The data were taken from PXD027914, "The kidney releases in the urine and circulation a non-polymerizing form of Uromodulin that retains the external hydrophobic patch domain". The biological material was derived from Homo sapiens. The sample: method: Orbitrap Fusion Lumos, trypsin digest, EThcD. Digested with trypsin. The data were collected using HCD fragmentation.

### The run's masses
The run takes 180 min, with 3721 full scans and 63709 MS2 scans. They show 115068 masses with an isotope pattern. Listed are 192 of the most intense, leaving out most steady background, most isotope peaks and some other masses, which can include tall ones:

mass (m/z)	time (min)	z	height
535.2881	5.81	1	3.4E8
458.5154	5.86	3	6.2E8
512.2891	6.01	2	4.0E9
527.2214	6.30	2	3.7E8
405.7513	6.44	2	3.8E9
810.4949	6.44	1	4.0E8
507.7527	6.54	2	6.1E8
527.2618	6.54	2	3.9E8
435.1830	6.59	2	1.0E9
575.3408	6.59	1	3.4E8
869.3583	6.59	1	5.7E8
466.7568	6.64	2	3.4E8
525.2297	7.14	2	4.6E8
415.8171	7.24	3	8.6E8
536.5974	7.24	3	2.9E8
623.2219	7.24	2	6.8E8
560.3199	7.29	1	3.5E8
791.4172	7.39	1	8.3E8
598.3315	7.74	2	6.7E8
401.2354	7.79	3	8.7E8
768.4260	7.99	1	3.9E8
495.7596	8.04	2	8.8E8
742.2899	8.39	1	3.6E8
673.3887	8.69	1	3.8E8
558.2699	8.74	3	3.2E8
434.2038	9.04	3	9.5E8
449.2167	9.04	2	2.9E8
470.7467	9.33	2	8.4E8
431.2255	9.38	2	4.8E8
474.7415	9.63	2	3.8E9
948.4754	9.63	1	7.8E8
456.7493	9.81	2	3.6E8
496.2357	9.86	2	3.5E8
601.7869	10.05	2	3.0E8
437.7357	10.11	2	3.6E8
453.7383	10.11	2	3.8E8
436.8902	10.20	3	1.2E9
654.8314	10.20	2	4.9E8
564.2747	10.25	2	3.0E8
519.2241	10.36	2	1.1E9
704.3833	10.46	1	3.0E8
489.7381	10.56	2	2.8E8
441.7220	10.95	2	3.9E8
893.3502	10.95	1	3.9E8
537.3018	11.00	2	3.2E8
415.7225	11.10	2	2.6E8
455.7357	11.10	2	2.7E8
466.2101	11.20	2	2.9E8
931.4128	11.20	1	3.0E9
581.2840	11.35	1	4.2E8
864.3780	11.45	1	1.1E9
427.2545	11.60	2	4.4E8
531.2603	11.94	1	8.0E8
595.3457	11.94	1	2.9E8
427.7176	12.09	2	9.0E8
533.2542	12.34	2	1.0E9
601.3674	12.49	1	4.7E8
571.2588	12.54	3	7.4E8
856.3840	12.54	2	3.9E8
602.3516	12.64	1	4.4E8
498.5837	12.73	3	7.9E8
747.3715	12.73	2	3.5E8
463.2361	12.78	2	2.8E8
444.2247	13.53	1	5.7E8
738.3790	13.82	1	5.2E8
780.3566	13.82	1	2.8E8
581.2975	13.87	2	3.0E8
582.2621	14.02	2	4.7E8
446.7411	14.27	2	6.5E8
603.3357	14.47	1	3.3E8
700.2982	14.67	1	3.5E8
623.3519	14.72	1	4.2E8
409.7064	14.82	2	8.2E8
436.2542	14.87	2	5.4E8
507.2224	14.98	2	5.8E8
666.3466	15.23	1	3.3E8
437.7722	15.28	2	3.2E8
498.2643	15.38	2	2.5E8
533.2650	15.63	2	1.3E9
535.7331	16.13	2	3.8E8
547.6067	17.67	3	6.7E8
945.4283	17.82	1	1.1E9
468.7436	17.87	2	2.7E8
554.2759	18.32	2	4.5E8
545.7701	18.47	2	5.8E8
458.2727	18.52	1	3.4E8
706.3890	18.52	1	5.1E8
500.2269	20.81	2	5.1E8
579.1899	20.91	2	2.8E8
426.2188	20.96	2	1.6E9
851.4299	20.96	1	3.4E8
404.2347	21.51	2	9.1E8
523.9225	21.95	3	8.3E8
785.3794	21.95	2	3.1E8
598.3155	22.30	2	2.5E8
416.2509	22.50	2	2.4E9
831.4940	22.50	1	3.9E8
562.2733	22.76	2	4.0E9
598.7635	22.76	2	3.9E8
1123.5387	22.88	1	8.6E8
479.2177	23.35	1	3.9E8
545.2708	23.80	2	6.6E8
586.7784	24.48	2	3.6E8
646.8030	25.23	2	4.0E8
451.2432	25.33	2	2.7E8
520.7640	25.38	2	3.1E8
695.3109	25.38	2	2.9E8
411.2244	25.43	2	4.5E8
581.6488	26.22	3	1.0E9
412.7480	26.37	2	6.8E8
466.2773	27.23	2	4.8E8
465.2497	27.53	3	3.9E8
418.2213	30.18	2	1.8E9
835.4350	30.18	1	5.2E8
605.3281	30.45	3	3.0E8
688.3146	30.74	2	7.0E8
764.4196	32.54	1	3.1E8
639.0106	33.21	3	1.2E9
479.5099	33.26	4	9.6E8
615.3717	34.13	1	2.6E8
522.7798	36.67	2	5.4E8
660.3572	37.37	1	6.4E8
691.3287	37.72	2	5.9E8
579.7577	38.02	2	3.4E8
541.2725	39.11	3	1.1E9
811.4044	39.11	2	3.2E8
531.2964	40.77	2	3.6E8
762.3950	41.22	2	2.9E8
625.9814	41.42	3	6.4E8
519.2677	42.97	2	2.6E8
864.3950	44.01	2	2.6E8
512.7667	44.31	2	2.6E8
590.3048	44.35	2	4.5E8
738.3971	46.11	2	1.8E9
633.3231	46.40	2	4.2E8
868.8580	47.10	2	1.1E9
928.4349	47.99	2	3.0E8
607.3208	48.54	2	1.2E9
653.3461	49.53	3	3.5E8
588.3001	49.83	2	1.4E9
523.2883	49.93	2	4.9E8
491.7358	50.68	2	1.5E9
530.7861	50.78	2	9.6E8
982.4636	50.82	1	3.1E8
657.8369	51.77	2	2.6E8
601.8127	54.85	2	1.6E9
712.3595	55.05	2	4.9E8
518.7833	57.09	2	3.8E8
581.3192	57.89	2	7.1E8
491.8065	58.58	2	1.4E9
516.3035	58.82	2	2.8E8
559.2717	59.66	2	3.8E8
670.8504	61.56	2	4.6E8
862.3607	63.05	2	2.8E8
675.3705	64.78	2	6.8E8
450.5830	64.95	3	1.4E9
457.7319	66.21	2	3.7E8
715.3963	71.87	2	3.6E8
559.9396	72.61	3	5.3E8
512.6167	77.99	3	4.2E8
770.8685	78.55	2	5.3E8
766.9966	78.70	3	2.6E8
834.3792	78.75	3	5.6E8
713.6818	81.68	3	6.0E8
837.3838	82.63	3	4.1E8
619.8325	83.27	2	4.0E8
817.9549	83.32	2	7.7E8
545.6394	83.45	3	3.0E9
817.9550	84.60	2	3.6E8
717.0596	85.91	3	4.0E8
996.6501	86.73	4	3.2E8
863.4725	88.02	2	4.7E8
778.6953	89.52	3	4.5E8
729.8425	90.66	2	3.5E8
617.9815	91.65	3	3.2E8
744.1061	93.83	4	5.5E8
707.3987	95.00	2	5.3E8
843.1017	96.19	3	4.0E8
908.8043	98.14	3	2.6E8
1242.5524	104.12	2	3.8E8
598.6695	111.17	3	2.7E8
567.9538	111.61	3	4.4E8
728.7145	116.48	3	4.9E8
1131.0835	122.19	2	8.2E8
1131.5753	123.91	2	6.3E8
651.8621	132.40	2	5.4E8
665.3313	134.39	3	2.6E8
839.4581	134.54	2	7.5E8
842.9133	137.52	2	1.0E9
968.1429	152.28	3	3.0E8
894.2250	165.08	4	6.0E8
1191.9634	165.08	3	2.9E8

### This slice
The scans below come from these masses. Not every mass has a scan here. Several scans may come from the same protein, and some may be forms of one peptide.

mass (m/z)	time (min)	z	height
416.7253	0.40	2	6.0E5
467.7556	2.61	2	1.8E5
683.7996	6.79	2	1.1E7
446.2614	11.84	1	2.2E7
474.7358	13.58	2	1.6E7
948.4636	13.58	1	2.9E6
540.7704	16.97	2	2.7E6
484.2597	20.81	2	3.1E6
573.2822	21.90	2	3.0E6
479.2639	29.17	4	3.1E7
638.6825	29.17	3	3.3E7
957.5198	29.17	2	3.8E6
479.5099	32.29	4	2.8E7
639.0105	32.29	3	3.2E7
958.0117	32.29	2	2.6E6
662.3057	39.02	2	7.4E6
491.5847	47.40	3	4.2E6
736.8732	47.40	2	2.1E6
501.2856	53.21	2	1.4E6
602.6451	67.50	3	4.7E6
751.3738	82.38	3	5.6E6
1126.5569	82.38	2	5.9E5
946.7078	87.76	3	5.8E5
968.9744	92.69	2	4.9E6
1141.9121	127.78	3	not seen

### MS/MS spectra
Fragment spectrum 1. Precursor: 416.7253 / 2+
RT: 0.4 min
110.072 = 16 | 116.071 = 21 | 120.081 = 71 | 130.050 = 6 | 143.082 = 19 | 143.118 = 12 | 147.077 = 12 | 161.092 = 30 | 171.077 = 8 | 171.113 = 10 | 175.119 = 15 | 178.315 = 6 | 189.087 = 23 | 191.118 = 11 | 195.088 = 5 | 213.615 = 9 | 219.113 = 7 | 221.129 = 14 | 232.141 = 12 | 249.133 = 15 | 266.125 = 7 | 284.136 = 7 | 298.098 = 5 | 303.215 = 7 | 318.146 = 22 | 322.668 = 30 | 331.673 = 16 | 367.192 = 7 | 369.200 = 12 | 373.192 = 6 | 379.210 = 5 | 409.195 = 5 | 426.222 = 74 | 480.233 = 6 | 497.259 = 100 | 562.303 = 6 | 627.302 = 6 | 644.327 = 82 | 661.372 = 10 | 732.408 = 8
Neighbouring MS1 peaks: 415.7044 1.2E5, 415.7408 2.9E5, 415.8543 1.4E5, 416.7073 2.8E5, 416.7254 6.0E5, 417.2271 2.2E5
Assignments:
- 110.072: imm(H)
- 130.050: y1-NH3
- 143.118: a2
- 147.077: y1
- 171.113: b2
- 266.125: y2-H2O
- 284.136: y2
- 331.673: y5^2
- 367.192: y6^2
- 379.210: y3-H2O
Candidate: VAHQLHQ
Certainty: unlikely
Runners-up: none
From: Sushi domain-containing protein 2 (SUSD2, Q9UGT4), if the peptide is right

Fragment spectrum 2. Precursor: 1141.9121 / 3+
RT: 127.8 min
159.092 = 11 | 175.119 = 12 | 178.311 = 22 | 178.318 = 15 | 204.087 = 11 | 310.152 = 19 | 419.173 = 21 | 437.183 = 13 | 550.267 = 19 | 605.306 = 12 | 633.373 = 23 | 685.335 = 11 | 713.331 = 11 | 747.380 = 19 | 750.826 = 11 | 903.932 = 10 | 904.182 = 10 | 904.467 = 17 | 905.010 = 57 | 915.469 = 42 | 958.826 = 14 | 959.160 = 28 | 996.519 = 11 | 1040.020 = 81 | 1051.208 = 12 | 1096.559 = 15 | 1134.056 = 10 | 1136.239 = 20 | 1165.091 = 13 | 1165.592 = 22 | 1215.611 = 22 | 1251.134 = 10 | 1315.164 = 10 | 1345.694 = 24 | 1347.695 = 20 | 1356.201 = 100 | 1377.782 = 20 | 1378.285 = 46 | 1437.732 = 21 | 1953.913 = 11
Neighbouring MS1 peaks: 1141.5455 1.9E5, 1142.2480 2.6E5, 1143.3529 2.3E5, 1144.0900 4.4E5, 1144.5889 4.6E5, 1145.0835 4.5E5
Assignments:
- 159.092: imm(W)
- 175.119: y1
- 310.152: int(ATH)
- 419.173: b3-H2O
- 437.183: b3
- 550.267: b4
- 633.373: int(PLATHI)
- 685.335: a5
- 713.331: b5
- 747.380: y6
- 915.469: y8
- 996.519: y27^3
- 1040.020: y19^2
- 1096.559: y20^2
- 1136.239: prec-NH3^3
- 1165.091: y21^2
- 1165.592: y21^2 13C
- 1215.611: y22^2
- 1251.134: y23^2
- 1345.694: b11
- 1347.695: y25-NH3^2
- 1356.201: y25^2
- 1437.732: y26^2
Candidate: WSYLYPLATHIPNSGSFTFTPKPAPPSYQR
Certainty: probable
Runners-up: none
From: Sushi domain-containing protein 2 (SUSD2, Q9UGT4)

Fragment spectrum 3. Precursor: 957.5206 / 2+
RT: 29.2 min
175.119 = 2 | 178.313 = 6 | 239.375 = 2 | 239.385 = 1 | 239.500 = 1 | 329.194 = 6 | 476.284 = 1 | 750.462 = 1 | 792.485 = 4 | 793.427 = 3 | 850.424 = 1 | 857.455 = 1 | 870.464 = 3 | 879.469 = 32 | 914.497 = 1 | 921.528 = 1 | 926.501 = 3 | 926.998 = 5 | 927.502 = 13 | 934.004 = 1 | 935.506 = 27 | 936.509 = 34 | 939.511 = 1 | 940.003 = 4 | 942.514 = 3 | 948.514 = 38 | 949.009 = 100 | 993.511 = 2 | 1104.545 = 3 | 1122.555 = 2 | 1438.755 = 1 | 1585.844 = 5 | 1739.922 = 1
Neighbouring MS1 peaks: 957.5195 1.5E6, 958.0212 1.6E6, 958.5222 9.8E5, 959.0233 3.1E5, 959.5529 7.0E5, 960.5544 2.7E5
Assignments:
- 175.119: y1
- 329.194: b3
- 476.284: y4
- 792.485: b7
- 793.427: y13^2
- 870.464: b15^2
- 921.528: b8
- 948.514: prec-H2O^2
- 949.009: prec-NH3^2
- 993.511: y8
- 1104.545: y9-H2O
- 1122.555: y9
- 1438.755: b12
- 1585.844: y13
- 1739.922: b15
Candidate: TARPPLREQQFNSTIR
Certainty: probable
Runners-up: none

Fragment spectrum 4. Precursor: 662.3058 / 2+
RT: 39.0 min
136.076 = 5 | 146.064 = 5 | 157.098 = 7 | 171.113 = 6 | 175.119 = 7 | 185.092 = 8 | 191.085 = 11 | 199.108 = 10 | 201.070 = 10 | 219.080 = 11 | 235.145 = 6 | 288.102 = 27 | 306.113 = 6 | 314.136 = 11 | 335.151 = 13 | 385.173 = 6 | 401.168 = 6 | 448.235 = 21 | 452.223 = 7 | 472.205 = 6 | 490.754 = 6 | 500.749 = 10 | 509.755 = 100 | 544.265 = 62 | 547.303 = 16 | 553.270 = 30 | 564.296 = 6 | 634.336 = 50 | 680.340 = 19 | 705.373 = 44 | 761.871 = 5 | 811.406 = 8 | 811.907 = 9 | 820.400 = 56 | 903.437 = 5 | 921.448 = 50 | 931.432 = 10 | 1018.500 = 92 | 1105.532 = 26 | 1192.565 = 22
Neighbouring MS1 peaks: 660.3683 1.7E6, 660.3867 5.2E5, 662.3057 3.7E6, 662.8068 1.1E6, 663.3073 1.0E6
Assignments:
- 157.098: int(SP-CO)
- 171.113: int(PT-CO)
- 175.119: y1
- 185.092: int(SP)
- 191.085: a2
- 199.108: int(PT)
- 201.070: b2-H2O
- 219.080: b2
- 288.102: b3-H2O
- 306.113: b3
- 314.136: int(PTD)
- 335.151: y2
- 385.173: int(PTDA)
- 401.168: int(SPTD)
- 448.235: y3
- 452.223: y8-H2O^2
- 472.205: int(PTDAS)
- 500.749: y9-H2O^2
- 509.755: y9^2
- 544.265: y10-H2O^2
- 547.303: y4
- 553.270: y10^2
- 634.336: y5
- 705.373: y6
- 820.400: y7
- 903.437: y8-H2O
- 921.448: y8
- 1018.500: y9
- 1105.532: y10
- 1192.565: y11
Candidate: MSSPTDASVIC(cam)R
Certainty: confident
Runners-up: none
From: Sushi domain-containing protein 2 (SUSD2, Q9UGT4)

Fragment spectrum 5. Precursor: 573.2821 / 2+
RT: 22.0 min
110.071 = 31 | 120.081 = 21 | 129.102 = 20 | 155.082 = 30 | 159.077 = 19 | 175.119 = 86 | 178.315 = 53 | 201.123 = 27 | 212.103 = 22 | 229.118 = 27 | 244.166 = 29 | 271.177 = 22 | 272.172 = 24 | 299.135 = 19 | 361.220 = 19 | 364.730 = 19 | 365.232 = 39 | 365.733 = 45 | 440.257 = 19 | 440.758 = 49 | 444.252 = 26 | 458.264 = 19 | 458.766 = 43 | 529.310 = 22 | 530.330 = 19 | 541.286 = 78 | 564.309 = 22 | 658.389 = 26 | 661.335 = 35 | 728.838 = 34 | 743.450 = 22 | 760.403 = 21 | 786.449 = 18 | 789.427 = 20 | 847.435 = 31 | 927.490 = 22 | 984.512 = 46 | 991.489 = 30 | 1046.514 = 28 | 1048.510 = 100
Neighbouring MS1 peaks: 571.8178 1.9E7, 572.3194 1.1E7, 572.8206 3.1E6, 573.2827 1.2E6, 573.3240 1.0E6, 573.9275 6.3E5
Assignments:
- 155.082: b2
- 175.119: y1
- 212.103: b3
- 272.172: y2
- 299.135: b4
- 541.286: prec-CH4SO^2
- 661.335: y5
- 760.403: y6
- 847.435: y7
- 927.490: y9-CH4SO
- 984.512: y10-CH4SO
- 991.489: y9
- 1048.510: y10
Candidate: PGGSSVEM(ox)LPR
Certainty: probable
Runners-up: none
From: Protocadherin gamma-C3 (PCDHGC3, Q9UN70)

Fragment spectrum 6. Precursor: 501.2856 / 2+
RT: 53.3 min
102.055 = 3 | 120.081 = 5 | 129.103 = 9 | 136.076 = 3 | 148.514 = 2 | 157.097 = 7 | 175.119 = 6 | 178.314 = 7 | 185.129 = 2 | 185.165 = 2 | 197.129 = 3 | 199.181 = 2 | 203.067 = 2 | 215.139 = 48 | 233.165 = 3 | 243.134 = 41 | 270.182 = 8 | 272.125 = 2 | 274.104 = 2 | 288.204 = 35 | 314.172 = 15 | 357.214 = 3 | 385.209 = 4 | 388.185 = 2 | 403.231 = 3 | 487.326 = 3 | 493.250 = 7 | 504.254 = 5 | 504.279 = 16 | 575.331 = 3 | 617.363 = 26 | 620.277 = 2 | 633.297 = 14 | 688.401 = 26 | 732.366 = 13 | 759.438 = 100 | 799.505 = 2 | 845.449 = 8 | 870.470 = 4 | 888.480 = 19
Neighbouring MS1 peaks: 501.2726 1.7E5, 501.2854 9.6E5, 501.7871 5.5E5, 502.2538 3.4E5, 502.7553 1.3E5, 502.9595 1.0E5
Assignments:
- 102.055: imm(E)
- 175.119: y1
- 185.129: int(AL)
- 215.139: a2
- 243.134: b2
- 272.125: int(EAA)
- 288.204: y2
- 314.172: b3
- 357.214: a4
- 385.209: b4
- 403.231: y3
- 504.279: y4
- 617.363: y5
- 688.401: y6
- 759.438: y7
- 870.470: y8-H2O
- 888.480: y8
Candidate: LEAALTDLR
Certainty: confident
Runners-up: none
From: Sushi domain-containing protein 2 (SUSD2, Q9UGT4)

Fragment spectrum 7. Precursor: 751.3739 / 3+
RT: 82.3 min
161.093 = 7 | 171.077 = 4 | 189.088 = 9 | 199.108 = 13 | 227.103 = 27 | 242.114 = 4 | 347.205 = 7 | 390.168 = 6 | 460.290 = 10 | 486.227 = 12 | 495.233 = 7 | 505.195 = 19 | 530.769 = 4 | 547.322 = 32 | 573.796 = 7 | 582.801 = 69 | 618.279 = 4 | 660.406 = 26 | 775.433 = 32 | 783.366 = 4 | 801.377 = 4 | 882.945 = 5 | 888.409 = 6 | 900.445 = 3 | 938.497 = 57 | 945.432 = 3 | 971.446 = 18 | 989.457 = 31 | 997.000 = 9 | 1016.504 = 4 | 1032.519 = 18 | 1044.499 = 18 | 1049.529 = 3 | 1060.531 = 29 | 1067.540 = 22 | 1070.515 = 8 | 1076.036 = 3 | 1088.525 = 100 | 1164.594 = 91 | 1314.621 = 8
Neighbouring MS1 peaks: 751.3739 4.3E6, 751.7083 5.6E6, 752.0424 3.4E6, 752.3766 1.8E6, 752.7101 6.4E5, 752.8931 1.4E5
Assignments:
- 161.093: a2
- 171.077: b2-H2O
- 189.088: b2
- 199.108: int(PE-CO)
- 227.103: int(PE)
- 242.114: b3-H2O
- 347.205: y3
- 390.168: int(PEY)
- 460.290: y4
- 486.227: b9-H2O^2
- 495.233: b9^2
- 505.195: int(PEYN(deam))
- 547.322: y5
- 573.796: y10-H2O^2
- 582.801: y10^2
- 618.279: int(PEYN(deam)L)
- 660.406: y6
- 775.433: y7
- 882.945: y15^2
- 888.409: b8
- 938.497: y8
- 971.446: b9-H2O
- 989.457: b9
- 997.000: y17^2
- 1032.519: y18^2
- 1049.529: y9-H2O
- 1060.531: a10
- 1067.540: y9
- 1070.515: b10-H2O
- 1076.036: y19^2
- 1088.525: b10
- 1164.594: y10
- 1314.621: b12
Candidate: TSADLDRETVPEYN(deam)LSITAR
Certainty: confident
Runners-up: none
From: Protocadherin gamma-C3 (PCDHGC3, Q9UN70)

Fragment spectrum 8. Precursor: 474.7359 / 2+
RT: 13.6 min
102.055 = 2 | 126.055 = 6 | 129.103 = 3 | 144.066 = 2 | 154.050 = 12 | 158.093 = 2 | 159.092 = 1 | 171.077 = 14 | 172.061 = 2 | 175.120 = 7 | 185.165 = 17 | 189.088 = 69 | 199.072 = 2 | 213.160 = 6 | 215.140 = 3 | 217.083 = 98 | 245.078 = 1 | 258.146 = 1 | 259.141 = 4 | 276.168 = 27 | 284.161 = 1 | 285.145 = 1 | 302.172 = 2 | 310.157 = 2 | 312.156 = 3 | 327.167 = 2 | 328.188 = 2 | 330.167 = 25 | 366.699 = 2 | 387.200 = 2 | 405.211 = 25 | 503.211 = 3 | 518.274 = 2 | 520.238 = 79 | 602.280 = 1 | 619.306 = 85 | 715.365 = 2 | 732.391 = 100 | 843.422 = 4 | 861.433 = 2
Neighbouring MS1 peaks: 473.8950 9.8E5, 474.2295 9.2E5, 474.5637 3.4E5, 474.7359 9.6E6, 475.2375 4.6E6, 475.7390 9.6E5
Assignments:
- 102.055: imm(E)
- 158.093: y1-NH3
- 175.120: y1
- 185.165: int(LV-CO)
- 189.088: a2
- 199.072: b2-H2O
- 213.160: int(LV)
- 217.083: b2
- 245.078: int(N(deam)E)
- 259.141: y2-NH3
- 276.168: y2
- 302.172: a3
- 310.157: y5^2
- 312.156: b3-H2O
- 328.188: int(LVN(deam))
- 330.167: b3
- 366.699: y6^2
- 387.200: y3-H2O
- 405.211: y3
- 503.211: y4-NH3
- 520.238: y4
- 602.280: y5-NH3
- 619.306: y5
- 715.365: y6-NH3
- 732.391: y6
- 843.422: y7-H2O
- 861.433: y7
Candidate: SELVN(deam)ETR
Certainty: confident
Runners-up: none
From: Sushi domain-containing protein 2 (SUSD2, Q9UGT4)

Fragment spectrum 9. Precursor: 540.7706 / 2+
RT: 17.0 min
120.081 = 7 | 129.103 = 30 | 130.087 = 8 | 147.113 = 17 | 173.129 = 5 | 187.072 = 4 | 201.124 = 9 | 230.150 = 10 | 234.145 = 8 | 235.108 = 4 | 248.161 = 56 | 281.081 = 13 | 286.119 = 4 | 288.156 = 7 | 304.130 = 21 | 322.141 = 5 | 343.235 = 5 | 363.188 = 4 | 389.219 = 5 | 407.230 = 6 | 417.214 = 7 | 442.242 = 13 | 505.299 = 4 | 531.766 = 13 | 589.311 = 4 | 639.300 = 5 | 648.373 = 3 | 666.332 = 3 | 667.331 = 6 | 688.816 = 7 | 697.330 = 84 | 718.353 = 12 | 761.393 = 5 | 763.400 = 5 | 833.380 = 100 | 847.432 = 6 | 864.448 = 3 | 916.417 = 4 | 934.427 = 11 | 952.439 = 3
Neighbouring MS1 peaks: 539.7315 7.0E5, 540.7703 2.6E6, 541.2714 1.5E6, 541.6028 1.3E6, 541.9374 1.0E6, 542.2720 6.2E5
Assignments:
- 120.081: imm(F)
- 129.103: y1-H2O
- 130.087: y1-NH3
- 147.113: y1
- 230.150: y2-H2O
- 248.161: y2
- 363.188: y3
- 442.242: b4
- 531.766: prec-H2O^2
- 589.311: b5
- 639.300: y5
- 718.353: b6
- 833.380: b7
- 916.417: b8-H2O
- 934.427: b8
Candidate: GRLDFEDTK
Certainty: confident
Runners-up: none
From: Protocadherin gamma-C3 (PCDHGC3, Q9UN70)

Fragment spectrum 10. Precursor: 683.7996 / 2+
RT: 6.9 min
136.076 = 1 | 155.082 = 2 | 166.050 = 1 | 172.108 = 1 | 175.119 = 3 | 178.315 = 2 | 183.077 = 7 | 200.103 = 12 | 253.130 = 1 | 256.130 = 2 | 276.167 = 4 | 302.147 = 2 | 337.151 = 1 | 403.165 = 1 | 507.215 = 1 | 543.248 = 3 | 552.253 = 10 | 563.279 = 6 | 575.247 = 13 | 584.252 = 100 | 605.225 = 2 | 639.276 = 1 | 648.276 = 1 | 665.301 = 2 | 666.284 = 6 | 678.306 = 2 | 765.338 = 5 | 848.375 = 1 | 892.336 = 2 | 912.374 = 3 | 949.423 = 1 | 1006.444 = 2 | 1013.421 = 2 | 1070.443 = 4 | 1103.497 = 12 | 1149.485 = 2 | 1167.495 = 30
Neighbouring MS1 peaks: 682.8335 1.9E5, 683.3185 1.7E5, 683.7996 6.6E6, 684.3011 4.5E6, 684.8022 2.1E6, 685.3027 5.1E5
Assignments:
- 155.082: int(PG)
- 172.108: a2
- 175.119: y1
- 183.077: b2-NH3
- 200.103: b2
- 256.130: int(PGT)
- 276.167: y2
- 337.151: b4-NH3
- 403.165: int(PGTM(ox))
- 507.215: y9^2
- 552.253: y11-CH4SO^2
- 563.279: y5
- 575.247: y11-H2O^2
- 584.252: y11^2
- 605.225: int(PGTM(ox)SN(deam))
- 639.276: y12-H2O^2
- 648.276: y12^2
- 678.306: y6
- 765.338: y7
- 848.375: y8-CH4SO
- 912.374: y8
- 949.423: y9-CH4SO
- 1006.444: y10-CH4SO
- 1013.421: y9
- 1070.443: y10
- 1103.497: y11-CH4SO
- 1149.485: y11-H2O
- 1167.495: y11
Candidate: AQPGTM(ox)SN(deam)GTETR
Certainty: confident
Runners-up: none
From: Sushi domain-containing protein 2 (SUSD2, Q9UGT4)

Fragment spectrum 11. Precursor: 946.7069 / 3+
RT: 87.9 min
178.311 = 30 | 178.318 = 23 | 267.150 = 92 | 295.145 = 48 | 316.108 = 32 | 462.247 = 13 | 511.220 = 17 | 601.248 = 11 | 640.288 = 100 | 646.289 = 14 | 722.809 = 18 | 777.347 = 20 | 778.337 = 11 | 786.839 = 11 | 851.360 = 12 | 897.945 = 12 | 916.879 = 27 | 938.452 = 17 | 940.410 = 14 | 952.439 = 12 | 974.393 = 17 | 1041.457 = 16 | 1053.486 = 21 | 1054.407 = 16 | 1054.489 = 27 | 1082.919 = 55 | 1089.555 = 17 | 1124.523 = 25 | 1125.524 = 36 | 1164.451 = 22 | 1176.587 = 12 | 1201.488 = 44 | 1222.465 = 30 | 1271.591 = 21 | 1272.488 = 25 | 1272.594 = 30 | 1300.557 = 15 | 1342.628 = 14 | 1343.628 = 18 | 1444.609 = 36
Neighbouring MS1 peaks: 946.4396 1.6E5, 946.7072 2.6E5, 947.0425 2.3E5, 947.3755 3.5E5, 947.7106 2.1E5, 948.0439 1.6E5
Assignments:
- 267.150: a2
- 295.145: b2
- 316.108: y2
- 462.247: int(PGAVH)
- 511.220: b4
- 601.248: y10^2
- 640.288: y6
- 722.809: y13^2
- 777.347: y7
- 786.839: y14^2
- 851.360: y15^2
- 916.879: y16^2
- 940.410: y8
- 974.393: y17^2
- 1041.457: y9
- 1054.407: y18^2
- 1082.919: y19^2
- 1164.451: y20^2
- 1201.488: y10
- 1272.488: y22^2
- 1300.557: y11
- 1444.609: y13
Candidate: FFTDYGC(cam)DMEQGSVC(cam)TYHPGAVHC(cam)
Certainty: confident
Runners-up: none
From: Sushi domain-containing protein 2 (SUSD2, Q9UGT4)

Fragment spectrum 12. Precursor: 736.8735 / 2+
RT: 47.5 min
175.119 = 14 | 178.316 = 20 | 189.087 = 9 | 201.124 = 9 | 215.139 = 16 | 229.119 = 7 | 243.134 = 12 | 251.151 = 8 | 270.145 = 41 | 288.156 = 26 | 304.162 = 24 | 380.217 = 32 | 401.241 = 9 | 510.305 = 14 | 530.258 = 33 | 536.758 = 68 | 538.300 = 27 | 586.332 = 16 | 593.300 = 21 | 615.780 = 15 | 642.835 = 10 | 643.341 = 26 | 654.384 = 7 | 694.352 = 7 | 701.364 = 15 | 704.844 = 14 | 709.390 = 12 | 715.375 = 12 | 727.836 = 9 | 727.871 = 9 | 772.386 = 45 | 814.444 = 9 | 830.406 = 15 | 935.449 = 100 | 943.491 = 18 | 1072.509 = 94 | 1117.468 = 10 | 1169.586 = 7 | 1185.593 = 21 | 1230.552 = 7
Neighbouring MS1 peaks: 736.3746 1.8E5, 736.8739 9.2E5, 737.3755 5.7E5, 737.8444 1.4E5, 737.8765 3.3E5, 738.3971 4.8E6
Assignments:
- 175.119: y1
- 189.087: b2
- 201.124: int(TV)
- 215.139: int(EI-CO)
- 243.134: int(EI)
- 251.151: int(IH)
- 270.145: b3-H2O
- 288.156: b3
- 304.162: y2
- 401.241: b4
- 510.305: a5
- 530.258: y4
- 536.758: y8^2
- 538.300: b5
- 593.300: y9^2
- 642.835: y10^2
- 643.341: y5
- 701.364: b6
- 727.871: prec-H2O^2
- 772.386: y6
- 830.406: b7
- 935.449: y7
- 943.491: b8
- 1072.509: y8
- 1169.586: b10
- 1185.593: y9
Candidate: STVIHYEIPEER
Certainty: confident
Runners-up: none
From: Protocadherin gamma-C3 (PCDHGC3, Q9UN70)

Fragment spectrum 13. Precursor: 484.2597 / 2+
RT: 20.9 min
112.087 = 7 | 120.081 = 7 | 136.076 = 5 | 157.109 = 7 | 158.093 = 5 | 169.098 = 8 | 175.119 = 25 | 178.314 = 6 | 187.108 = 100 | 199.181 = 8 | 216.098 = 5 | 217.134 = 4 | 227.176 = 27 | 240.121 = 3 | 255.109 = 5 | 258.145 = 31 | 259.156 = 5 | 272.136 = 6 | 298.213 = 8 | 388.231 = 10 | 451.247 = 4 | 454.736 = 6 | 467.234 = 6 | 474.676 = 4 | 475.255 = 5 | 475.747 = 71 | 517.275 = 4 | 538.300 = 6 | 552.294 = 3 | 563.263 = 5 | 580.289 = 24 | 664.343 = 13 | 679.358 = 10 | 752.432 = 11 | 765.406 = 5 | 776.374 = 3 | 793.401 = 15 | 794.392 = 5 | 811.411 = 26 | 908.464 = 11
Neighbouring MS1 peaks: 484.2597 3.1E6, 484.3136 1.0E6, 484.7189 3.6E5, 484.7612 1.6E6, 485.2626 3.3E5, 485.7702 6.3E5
Assignments:
- 112.087: imm(R-NH3)
- 120.081: imm(F)
- 157.109: y1-H2O
- 158.093: y1-NH3
- 175.119: y1
- 272.136: y2-NH3
- 388.231: y3
- 451.247: b3
- 475.255: prec-H2O^2
- 475.747: prec-NH3^2
- 517.275: y4
- 552.294: a4
- 563.263: b4-NH3
- 580.289: b4
- 664.343: y5
- 679.358: b5
- 765.406: a6
- 776.374: b6-NH3
- 793.401: b6
- 794.392: y6-NH3
- 811.411: y6
Candidate: RFFEVNR
Certainty: confident
Runners-up: none
From: Protocadherin gamma-C3 (PCDHGC3, Q9UN70)

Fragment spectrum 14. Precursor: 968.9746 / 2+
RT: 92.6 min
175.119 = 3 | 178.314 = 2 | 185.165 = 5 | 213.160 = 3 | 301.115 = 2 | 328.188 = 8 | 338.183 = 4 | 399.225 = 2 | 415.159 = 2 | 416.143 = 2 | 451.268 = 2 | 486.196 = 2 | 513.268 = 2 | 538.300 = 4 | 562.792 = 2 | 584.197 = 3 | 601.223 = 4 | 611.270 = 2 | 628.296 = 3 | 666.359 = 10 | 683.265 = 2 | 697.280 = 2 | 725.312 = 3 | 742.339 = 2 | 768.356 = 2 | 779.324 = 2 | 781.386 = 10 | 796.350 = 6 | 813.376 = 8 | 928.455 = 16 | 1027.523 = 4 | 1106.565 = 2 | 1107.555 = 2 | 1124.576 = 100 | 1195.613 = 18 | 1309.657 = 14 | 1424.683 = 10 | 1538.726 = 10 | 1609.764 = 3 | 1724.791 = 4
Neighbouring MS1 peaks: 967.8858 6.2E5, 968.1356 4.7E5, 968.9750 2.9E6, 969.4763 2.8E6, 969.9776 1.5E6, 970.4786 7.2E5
Assignments:
- 175.119: y1
- 185.165: a2
- 213.160: b2
- 301.115: int(DAN)
- 328.188: b3
- 338.183: y2
- 399.225: b4
- 415.159: int(ANDN)
- 416.143: int(DAND)
- 451.268: y3
- 513.268: b5
- 538.300: y4
- 562.792: y9^2
- 611.270: b6-NH3
- 628.296: b6
- 666.359: y5
- 725.312: b7-NH3
- 742.339: b7
- 781.386: y6
- 796.350: b8-NH3
- 813.376: b8
- 928.455: y7
- 1027.523: y8
- 1106.565: y9-H2O
- 1107.555: y9-NH3
- 1124.576: y9
- 1195.613: y10
- 1309.657: y11
- 1424.683: y12
- 1538.726: y13
- 1609.764: y14
- 1724.791: y15
Candidate: VLDANDNAPVFN(deam)QSLYR
Certainty: confident
Runners-up: none
From: Protocadherin gamma-C3 (PCDHGC3, Q9UN70)

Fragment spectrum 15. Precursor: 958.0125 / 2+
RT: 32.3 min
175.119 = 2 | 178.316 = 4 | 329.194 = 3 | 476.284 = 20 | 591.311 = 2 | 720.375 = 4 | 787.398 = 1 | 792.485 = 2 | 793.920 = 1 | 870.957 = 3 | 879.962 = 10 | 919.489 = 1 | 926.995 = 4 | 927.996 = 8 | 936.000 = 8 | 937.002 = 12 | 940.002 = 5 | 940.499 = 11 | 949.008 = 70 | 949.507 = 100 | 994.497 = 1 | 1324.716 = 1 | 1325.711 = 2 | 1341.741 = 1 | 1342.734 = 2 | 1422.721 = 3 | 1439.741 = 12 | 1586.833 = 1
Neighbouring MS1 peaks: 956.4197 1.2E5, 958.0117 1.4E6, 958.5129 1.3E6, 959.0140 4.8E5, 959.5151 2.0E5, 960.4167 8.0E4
Relative to scan 3, the neutral mass is about 0.98 Da heavier. Shared peaks include scan 3's b3, b7, y1 and y4. Shifted by that mass, divided by the ion's charge: scan 3's b12 to 1439.741, b15^2 to 870.957, y8 to 994.497, y13 to 1586.833, y13^2 to 793.920.
Assignments:
- 175.119: y1
- 329.194: b3
- 476.284: y4
- 591.311: y5
- 720.375: b12^2
- 792.485: b7
- 793.920: y13^2
- 870.957: b15^2
- 949.008: prec-H2O^2
- 949.507: prec-NH3^2
- 994.497: y8
- 1324.716: b11
- 1325.711: b11 13C
- 1422.721: b12-NH3
- 1439.741: b12
- 1586.833: y13
Candidate: TARPPLREQQFN(deam)STIR
Certainty: probable
Runners-up: none

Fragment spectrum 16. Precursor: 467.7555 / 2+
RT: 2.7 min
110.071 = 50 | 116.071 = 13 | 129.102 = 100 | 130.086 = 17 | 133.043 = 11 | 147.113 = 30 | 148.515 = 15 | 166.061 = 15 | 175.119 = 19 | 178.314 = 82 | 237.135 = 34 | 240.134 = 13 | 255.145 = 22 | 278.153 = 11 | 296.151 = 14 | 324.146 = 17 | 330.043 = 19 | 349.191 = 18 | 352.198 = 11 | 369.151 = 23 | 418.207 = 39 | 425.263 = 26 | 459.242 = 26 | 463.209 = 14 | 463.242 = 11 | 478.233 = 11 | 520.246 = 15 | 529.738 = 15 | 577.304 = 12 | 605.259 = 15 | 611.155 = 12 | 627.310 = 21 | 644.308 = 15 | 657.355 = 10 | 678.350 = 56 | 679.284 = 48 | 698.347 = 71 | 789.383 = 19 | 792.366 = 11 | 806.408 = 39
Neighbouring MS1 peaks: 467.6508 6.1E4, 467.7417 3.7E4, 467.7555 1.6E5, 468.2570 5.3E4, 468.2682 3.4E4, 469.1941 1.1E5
Assignments:
- 129.102: y1-H2O
- 130.086: y1-NH3
- 147.113: y1
- 240.134: b2-NH3
- 278.153: y2
- 349.191: y3
- 459.242: prec-NH3^2
- 478.233: y4
- 577.304: y5
- 657.355: b6
- 678.350: y6
- 789.383: y7-NH3
- 806.408: y7
Candidate: KQTVEAMK
Certainty: confident
Runners-up: none
From: Inter-alpha-trypsin inhibitor heavy chain H2 (ITIH2, P19823)

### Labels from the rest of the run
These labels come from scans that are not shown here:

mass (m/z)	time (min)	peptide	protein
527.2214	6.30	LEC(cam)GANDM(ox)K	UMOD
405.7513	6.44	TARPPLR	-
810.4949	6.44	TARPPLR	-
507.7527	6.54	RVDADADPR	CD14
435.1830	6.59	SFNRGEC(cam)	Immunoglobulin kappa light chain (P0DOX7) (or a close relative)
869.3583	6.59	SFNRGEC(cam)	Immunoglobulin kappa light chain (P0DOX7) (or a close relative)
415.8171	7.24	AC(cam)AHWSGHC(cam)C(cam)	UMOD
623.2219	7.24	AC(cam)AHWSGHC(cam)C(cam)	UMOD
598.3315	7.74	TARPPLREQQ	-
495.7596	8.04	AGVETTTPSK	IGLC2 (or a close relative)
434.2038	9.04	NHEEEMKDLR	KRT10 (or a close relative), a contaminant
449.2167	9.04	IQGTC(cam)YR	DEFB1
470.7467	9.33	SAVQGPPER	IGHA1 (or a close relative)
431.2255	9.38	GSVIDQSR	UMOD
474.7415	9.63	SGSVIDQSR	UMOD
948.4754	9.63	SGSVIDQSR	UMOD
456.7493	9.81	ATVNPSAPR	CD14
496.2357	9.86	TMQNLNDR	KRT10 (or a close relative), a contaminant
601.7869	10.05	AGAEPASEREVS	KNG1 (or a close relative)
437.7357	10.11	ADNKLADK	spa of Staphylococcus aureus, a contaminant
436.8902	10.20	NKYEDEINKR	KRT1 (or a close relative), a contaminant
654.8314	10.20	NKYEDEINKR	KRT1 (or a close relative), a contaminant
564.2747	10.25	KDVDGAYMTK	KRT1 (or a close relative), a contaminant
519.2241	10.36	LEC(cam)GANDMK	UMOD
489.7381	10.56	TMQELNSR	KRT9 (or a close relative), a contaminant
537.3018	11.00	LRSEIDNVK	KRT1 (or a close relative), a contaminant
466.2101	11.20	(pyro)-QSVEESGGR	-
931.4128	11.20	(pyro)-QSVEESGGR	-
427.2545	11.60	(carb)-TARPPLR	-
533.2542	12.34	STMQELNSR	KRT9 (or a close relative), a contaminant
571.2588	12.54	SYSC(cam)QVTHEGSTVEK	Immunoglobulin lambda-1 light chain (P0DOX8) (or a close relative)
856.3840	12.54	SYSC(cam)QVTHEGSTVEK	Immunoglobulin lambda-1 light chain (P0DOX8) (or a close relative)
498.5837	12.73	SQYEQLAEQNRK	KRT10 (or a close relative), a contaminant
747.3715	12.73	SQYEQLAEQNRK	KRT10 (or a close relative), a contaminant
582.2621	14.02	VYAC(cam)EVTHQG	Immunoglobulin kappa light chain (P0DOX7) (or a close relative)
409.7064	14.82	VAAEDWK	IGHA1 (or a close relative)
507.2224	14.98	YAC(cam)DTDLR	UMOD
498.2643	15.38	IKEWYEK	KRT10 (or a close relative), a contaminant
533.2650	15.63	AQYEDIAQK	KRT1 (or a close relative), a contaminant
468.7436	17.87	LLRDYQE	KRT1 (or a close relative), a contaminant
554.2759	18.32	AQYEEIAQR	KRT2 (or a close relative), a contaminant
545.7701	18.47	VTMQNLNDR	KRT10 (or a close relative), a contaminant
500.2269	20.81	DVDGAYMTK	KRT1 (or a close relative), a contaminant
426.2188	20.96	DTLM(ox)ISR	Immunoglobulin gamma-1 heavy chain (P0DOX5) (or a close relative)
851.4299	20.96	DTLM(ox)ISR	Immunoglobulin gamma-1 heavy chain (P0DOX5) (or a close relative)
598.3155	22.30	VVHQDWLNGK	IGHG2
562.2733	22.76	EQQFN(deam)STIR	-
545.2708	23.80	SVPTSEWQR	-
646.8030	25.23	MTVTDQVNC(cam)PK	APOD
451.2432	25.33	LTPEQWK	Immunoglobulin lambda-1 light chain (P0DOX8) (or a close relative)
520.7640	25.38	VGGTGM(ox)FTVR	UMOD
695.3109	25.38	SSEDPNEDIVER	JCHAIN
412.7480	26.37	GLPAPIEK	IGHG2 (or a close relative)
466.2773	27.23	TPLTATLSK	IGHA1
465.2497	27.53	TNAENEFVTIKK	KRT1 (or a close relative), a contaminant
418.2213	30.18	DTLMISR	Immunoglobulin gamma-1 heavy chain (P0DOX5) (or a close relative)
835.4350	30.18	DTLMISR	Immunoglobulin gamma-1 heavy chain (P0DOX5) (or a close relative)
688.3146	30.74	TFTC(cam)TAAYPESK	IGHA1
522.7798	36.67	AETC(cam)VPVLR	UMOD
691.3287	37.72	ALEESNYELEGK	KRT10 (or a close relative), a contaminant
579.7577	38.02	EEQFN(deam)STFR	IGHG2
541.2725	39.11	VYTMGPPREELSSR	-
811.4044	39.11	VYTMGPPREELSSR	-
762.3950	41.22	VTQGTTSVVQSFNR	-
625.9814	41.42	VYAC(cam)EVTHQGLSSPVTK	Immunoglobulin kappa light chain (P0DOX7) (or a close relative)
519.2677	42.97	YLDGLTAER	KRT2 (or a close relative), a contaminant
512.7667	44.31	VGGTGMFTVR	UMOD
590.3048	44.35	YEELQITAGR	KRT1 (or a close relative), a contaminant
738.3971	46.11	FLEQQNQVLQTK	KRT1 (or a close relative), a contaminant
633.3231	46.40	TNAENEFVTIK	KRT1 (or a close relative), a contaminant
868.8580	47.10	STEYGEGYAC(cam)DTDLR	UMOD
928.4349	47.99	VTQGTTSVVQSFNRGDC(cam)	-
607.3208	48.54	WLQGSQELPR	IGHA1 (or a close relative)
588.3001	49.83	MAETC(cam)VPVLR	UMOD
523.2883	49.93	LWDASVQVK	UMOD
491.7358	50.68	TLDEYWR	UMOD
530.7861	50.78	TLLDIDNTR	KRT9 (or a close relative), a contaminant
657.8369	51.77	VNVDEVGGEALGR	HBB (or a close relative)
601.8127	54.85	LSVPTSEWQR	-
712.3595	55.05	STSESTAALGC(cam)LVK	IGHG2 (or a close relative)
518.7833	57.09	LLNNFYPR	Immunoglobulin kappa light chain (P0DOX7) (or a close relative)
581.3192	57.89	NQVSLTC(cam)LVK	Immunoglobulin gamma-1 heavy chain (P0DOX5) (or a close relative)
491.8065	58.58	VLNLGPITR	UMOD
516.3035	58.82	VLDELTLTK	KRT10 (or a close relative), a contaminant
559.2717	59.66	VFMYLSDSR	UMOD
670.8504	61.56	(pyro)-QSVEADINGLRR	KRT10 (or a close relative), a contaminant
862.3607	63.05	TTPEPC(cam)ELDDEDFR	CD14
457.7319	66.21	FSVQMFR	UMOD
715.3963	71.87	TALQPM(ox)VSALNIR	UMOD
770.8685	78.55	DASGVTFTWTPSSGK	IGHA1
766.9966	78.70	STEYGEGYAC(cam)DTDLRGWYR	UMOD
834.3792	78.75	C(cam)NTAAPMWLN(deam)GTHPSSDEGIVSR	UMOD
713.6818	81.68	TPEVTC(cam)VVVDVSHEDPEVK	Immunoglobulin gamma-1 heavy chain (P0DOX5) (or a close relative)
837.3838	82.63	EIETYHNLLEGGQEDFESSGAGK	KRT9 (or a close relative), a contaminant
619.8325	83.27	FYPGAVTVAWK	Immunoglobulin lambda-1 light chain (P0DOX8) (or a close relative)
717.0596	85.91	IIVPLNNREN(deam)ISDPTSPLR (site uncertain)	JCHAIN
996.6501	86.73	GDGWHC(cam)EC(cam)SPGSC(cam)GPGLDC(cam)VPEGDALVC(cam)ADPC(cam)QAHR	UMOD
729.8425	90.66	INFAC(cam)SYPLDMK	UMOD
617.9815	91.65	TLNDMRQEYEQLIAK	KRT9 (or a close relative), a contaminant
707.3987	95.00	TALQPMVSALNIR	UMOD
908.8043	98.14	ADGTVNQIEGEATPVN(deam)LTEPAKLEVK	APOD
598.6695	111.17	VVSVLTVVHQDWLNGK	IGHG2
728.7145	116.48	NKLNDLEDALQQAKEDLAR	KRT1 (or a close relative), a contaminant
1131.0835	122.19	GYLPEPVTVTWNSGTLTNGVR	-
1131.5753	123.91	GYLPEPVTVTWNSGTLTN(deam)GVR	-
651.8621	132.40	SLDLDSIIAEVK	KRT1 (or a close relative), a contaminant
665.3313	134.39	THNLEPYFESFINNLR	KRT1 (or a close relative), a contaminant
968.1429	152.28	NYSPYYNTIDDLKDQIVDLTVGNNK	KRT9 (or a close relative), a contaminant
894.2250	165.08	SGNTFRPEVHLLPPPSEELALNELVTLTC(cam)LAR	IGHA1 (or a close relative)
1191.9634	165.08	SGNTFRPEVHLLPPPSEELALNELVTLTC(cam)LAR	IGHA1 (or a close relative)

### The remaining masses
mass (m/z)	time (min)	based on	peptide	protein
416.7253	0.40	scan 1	VAHQLHQ (only a guess)	SUSD2, if the peptide is right
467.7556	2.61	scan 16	KQTVEAMK	ITIH2
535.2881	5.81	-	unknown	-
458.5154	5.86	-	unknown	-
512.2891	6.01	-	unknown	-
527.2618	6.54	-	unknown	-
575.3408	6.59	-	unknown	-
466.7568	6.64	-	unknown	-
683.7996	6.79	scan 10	AQPGTM(ox)SN(deam)GTETR	SUSD2
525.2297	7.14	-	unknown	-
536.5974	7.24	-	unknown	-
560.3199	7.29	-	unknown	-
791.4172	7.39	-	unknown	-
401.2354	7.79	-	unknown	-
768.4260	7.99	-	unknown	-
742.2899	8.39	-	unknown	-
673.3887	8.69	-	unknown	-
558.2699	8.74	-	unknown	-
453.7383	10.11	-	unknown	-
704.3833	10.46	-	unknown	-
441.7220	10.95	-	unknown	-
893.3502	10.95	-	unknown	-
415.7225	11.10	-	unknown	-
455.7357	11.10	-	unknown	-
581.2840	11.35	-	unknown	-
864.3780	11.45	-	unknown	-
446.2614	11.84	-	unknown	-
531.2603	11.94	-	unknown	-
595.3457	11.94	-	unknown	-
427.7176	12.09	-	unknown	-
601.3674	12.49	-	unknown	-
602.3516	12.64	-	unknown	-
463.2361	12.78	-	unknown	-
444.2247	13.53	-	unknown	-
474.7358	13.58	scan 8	SELVN(deam)ETR	SUSD2
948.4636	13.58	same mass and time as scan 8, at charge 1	SELVN(deam)ETR	SUSD2
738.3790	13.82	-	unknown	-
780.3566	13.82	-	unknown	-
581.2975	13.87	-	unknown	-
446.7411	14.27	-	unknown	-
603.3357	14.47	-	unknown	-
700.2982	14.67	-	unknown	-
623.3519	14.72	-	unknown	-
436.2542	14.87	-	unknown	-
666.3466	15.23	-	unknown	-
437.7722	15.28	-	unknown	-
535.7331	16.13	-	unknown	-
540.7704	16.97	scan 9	GRLDFEDTK	PCDHGC3
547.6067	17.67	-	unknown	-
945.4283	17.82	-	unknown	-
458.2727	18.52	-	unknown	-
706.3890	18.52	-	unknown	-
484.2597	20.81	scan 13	RFFEVNR	PCDHGC3
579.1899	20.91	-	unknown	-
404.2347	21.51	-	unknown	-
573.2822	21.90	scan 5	PGGSSVEM(ox)LPR	PCDHGC3
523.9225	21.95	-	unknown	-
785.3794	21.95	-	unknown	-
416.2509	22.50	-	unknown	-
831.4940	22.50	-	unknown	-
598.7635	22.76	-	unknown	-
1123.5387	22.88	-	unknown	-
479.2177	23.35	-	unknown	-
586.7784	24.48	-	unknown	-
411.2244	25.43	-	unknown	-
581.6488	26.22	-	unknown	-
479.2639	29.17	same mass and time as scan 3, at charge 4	TARPPLREQQFNSTIR	-
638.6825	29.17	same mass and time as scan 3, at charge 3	TARPPLREQQFNSTIR	-
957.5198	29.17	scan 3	TARPPLREQQFNSTIR	-
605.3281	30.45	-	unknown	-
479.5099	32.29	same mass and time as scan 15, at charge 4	TARPPLREQQFN(deam)STIR	-
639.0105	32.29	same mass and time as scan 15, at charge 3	TARPPLREQQFN(deam)STIR	-
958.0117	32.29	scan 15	TARPPLREQQFN(deam)STIR	-
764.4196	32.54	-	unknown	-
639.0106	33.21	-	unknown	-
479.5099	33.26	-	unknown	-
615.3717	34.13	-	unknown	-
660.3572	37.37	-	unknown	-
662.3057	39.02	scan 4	MSSPTDASVIC(cam)R	SUSD2
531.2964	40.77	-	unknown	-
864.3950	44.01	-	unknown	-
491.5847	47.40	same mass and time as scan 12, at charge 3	STVIHYEIPEER	PCDHGC3
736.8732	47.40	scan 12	STVIHYEIPEER	PCDHGC3
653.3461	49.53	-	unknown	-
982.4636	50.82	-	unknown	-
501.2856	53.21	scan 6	LEAALTDLR	SUSD2
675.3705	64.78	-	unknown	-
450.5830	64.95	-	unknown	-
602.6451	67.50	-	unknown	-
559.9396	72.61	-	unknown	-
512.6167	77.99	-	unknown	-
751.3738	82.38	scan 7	TSADLDRETVPEYN(deam)LSITAR	PCDHGC3
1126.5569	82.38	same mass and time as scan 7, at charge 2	TSADLDRETVPEYN(deam)LSITAR	PCDHGC3
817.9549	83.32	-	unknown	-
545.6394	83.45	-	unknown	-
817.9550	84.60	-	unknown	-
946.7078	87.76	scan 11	FFTDYGC(cam)DMEQGSVC(cam)TYHPGAVHC(cam)	SUSD2
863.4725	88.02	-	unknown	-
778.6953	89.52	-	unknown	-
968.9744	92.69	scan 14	VLDANDNAPVFN(deam)QSLYR	PCDHGC3
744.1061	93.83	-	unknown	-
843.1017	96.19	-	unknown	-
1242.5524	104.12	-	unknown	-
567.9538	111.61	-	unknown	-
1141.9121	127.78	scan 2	WSYLYPLATHIPNSGSFTFTPKPAPPSYQR	SUSD2
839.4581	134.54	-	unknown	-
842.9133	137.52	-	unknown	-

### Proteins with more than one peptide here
- Scans 2, 4, 6, 8, 10 and 11: 6 peptides of Sushi domain-containing protein 2 (SUSD2, Q9UGT4). These scans cover residues 85-96, 158-165, 214-243, 327-350, 474-482 and 487-499 of its 822 residues. Scan 1 may belong here too.
- Scans 5, 7, 9, 12, 13 and 14: 6 peptides of Protocadherin gamma-C3 (PCDHGC3, Q9UN70). These scans cover residues 30-41, 75-81, 234-250, 308-316, 411-430 and 572-582 of its 934 residues.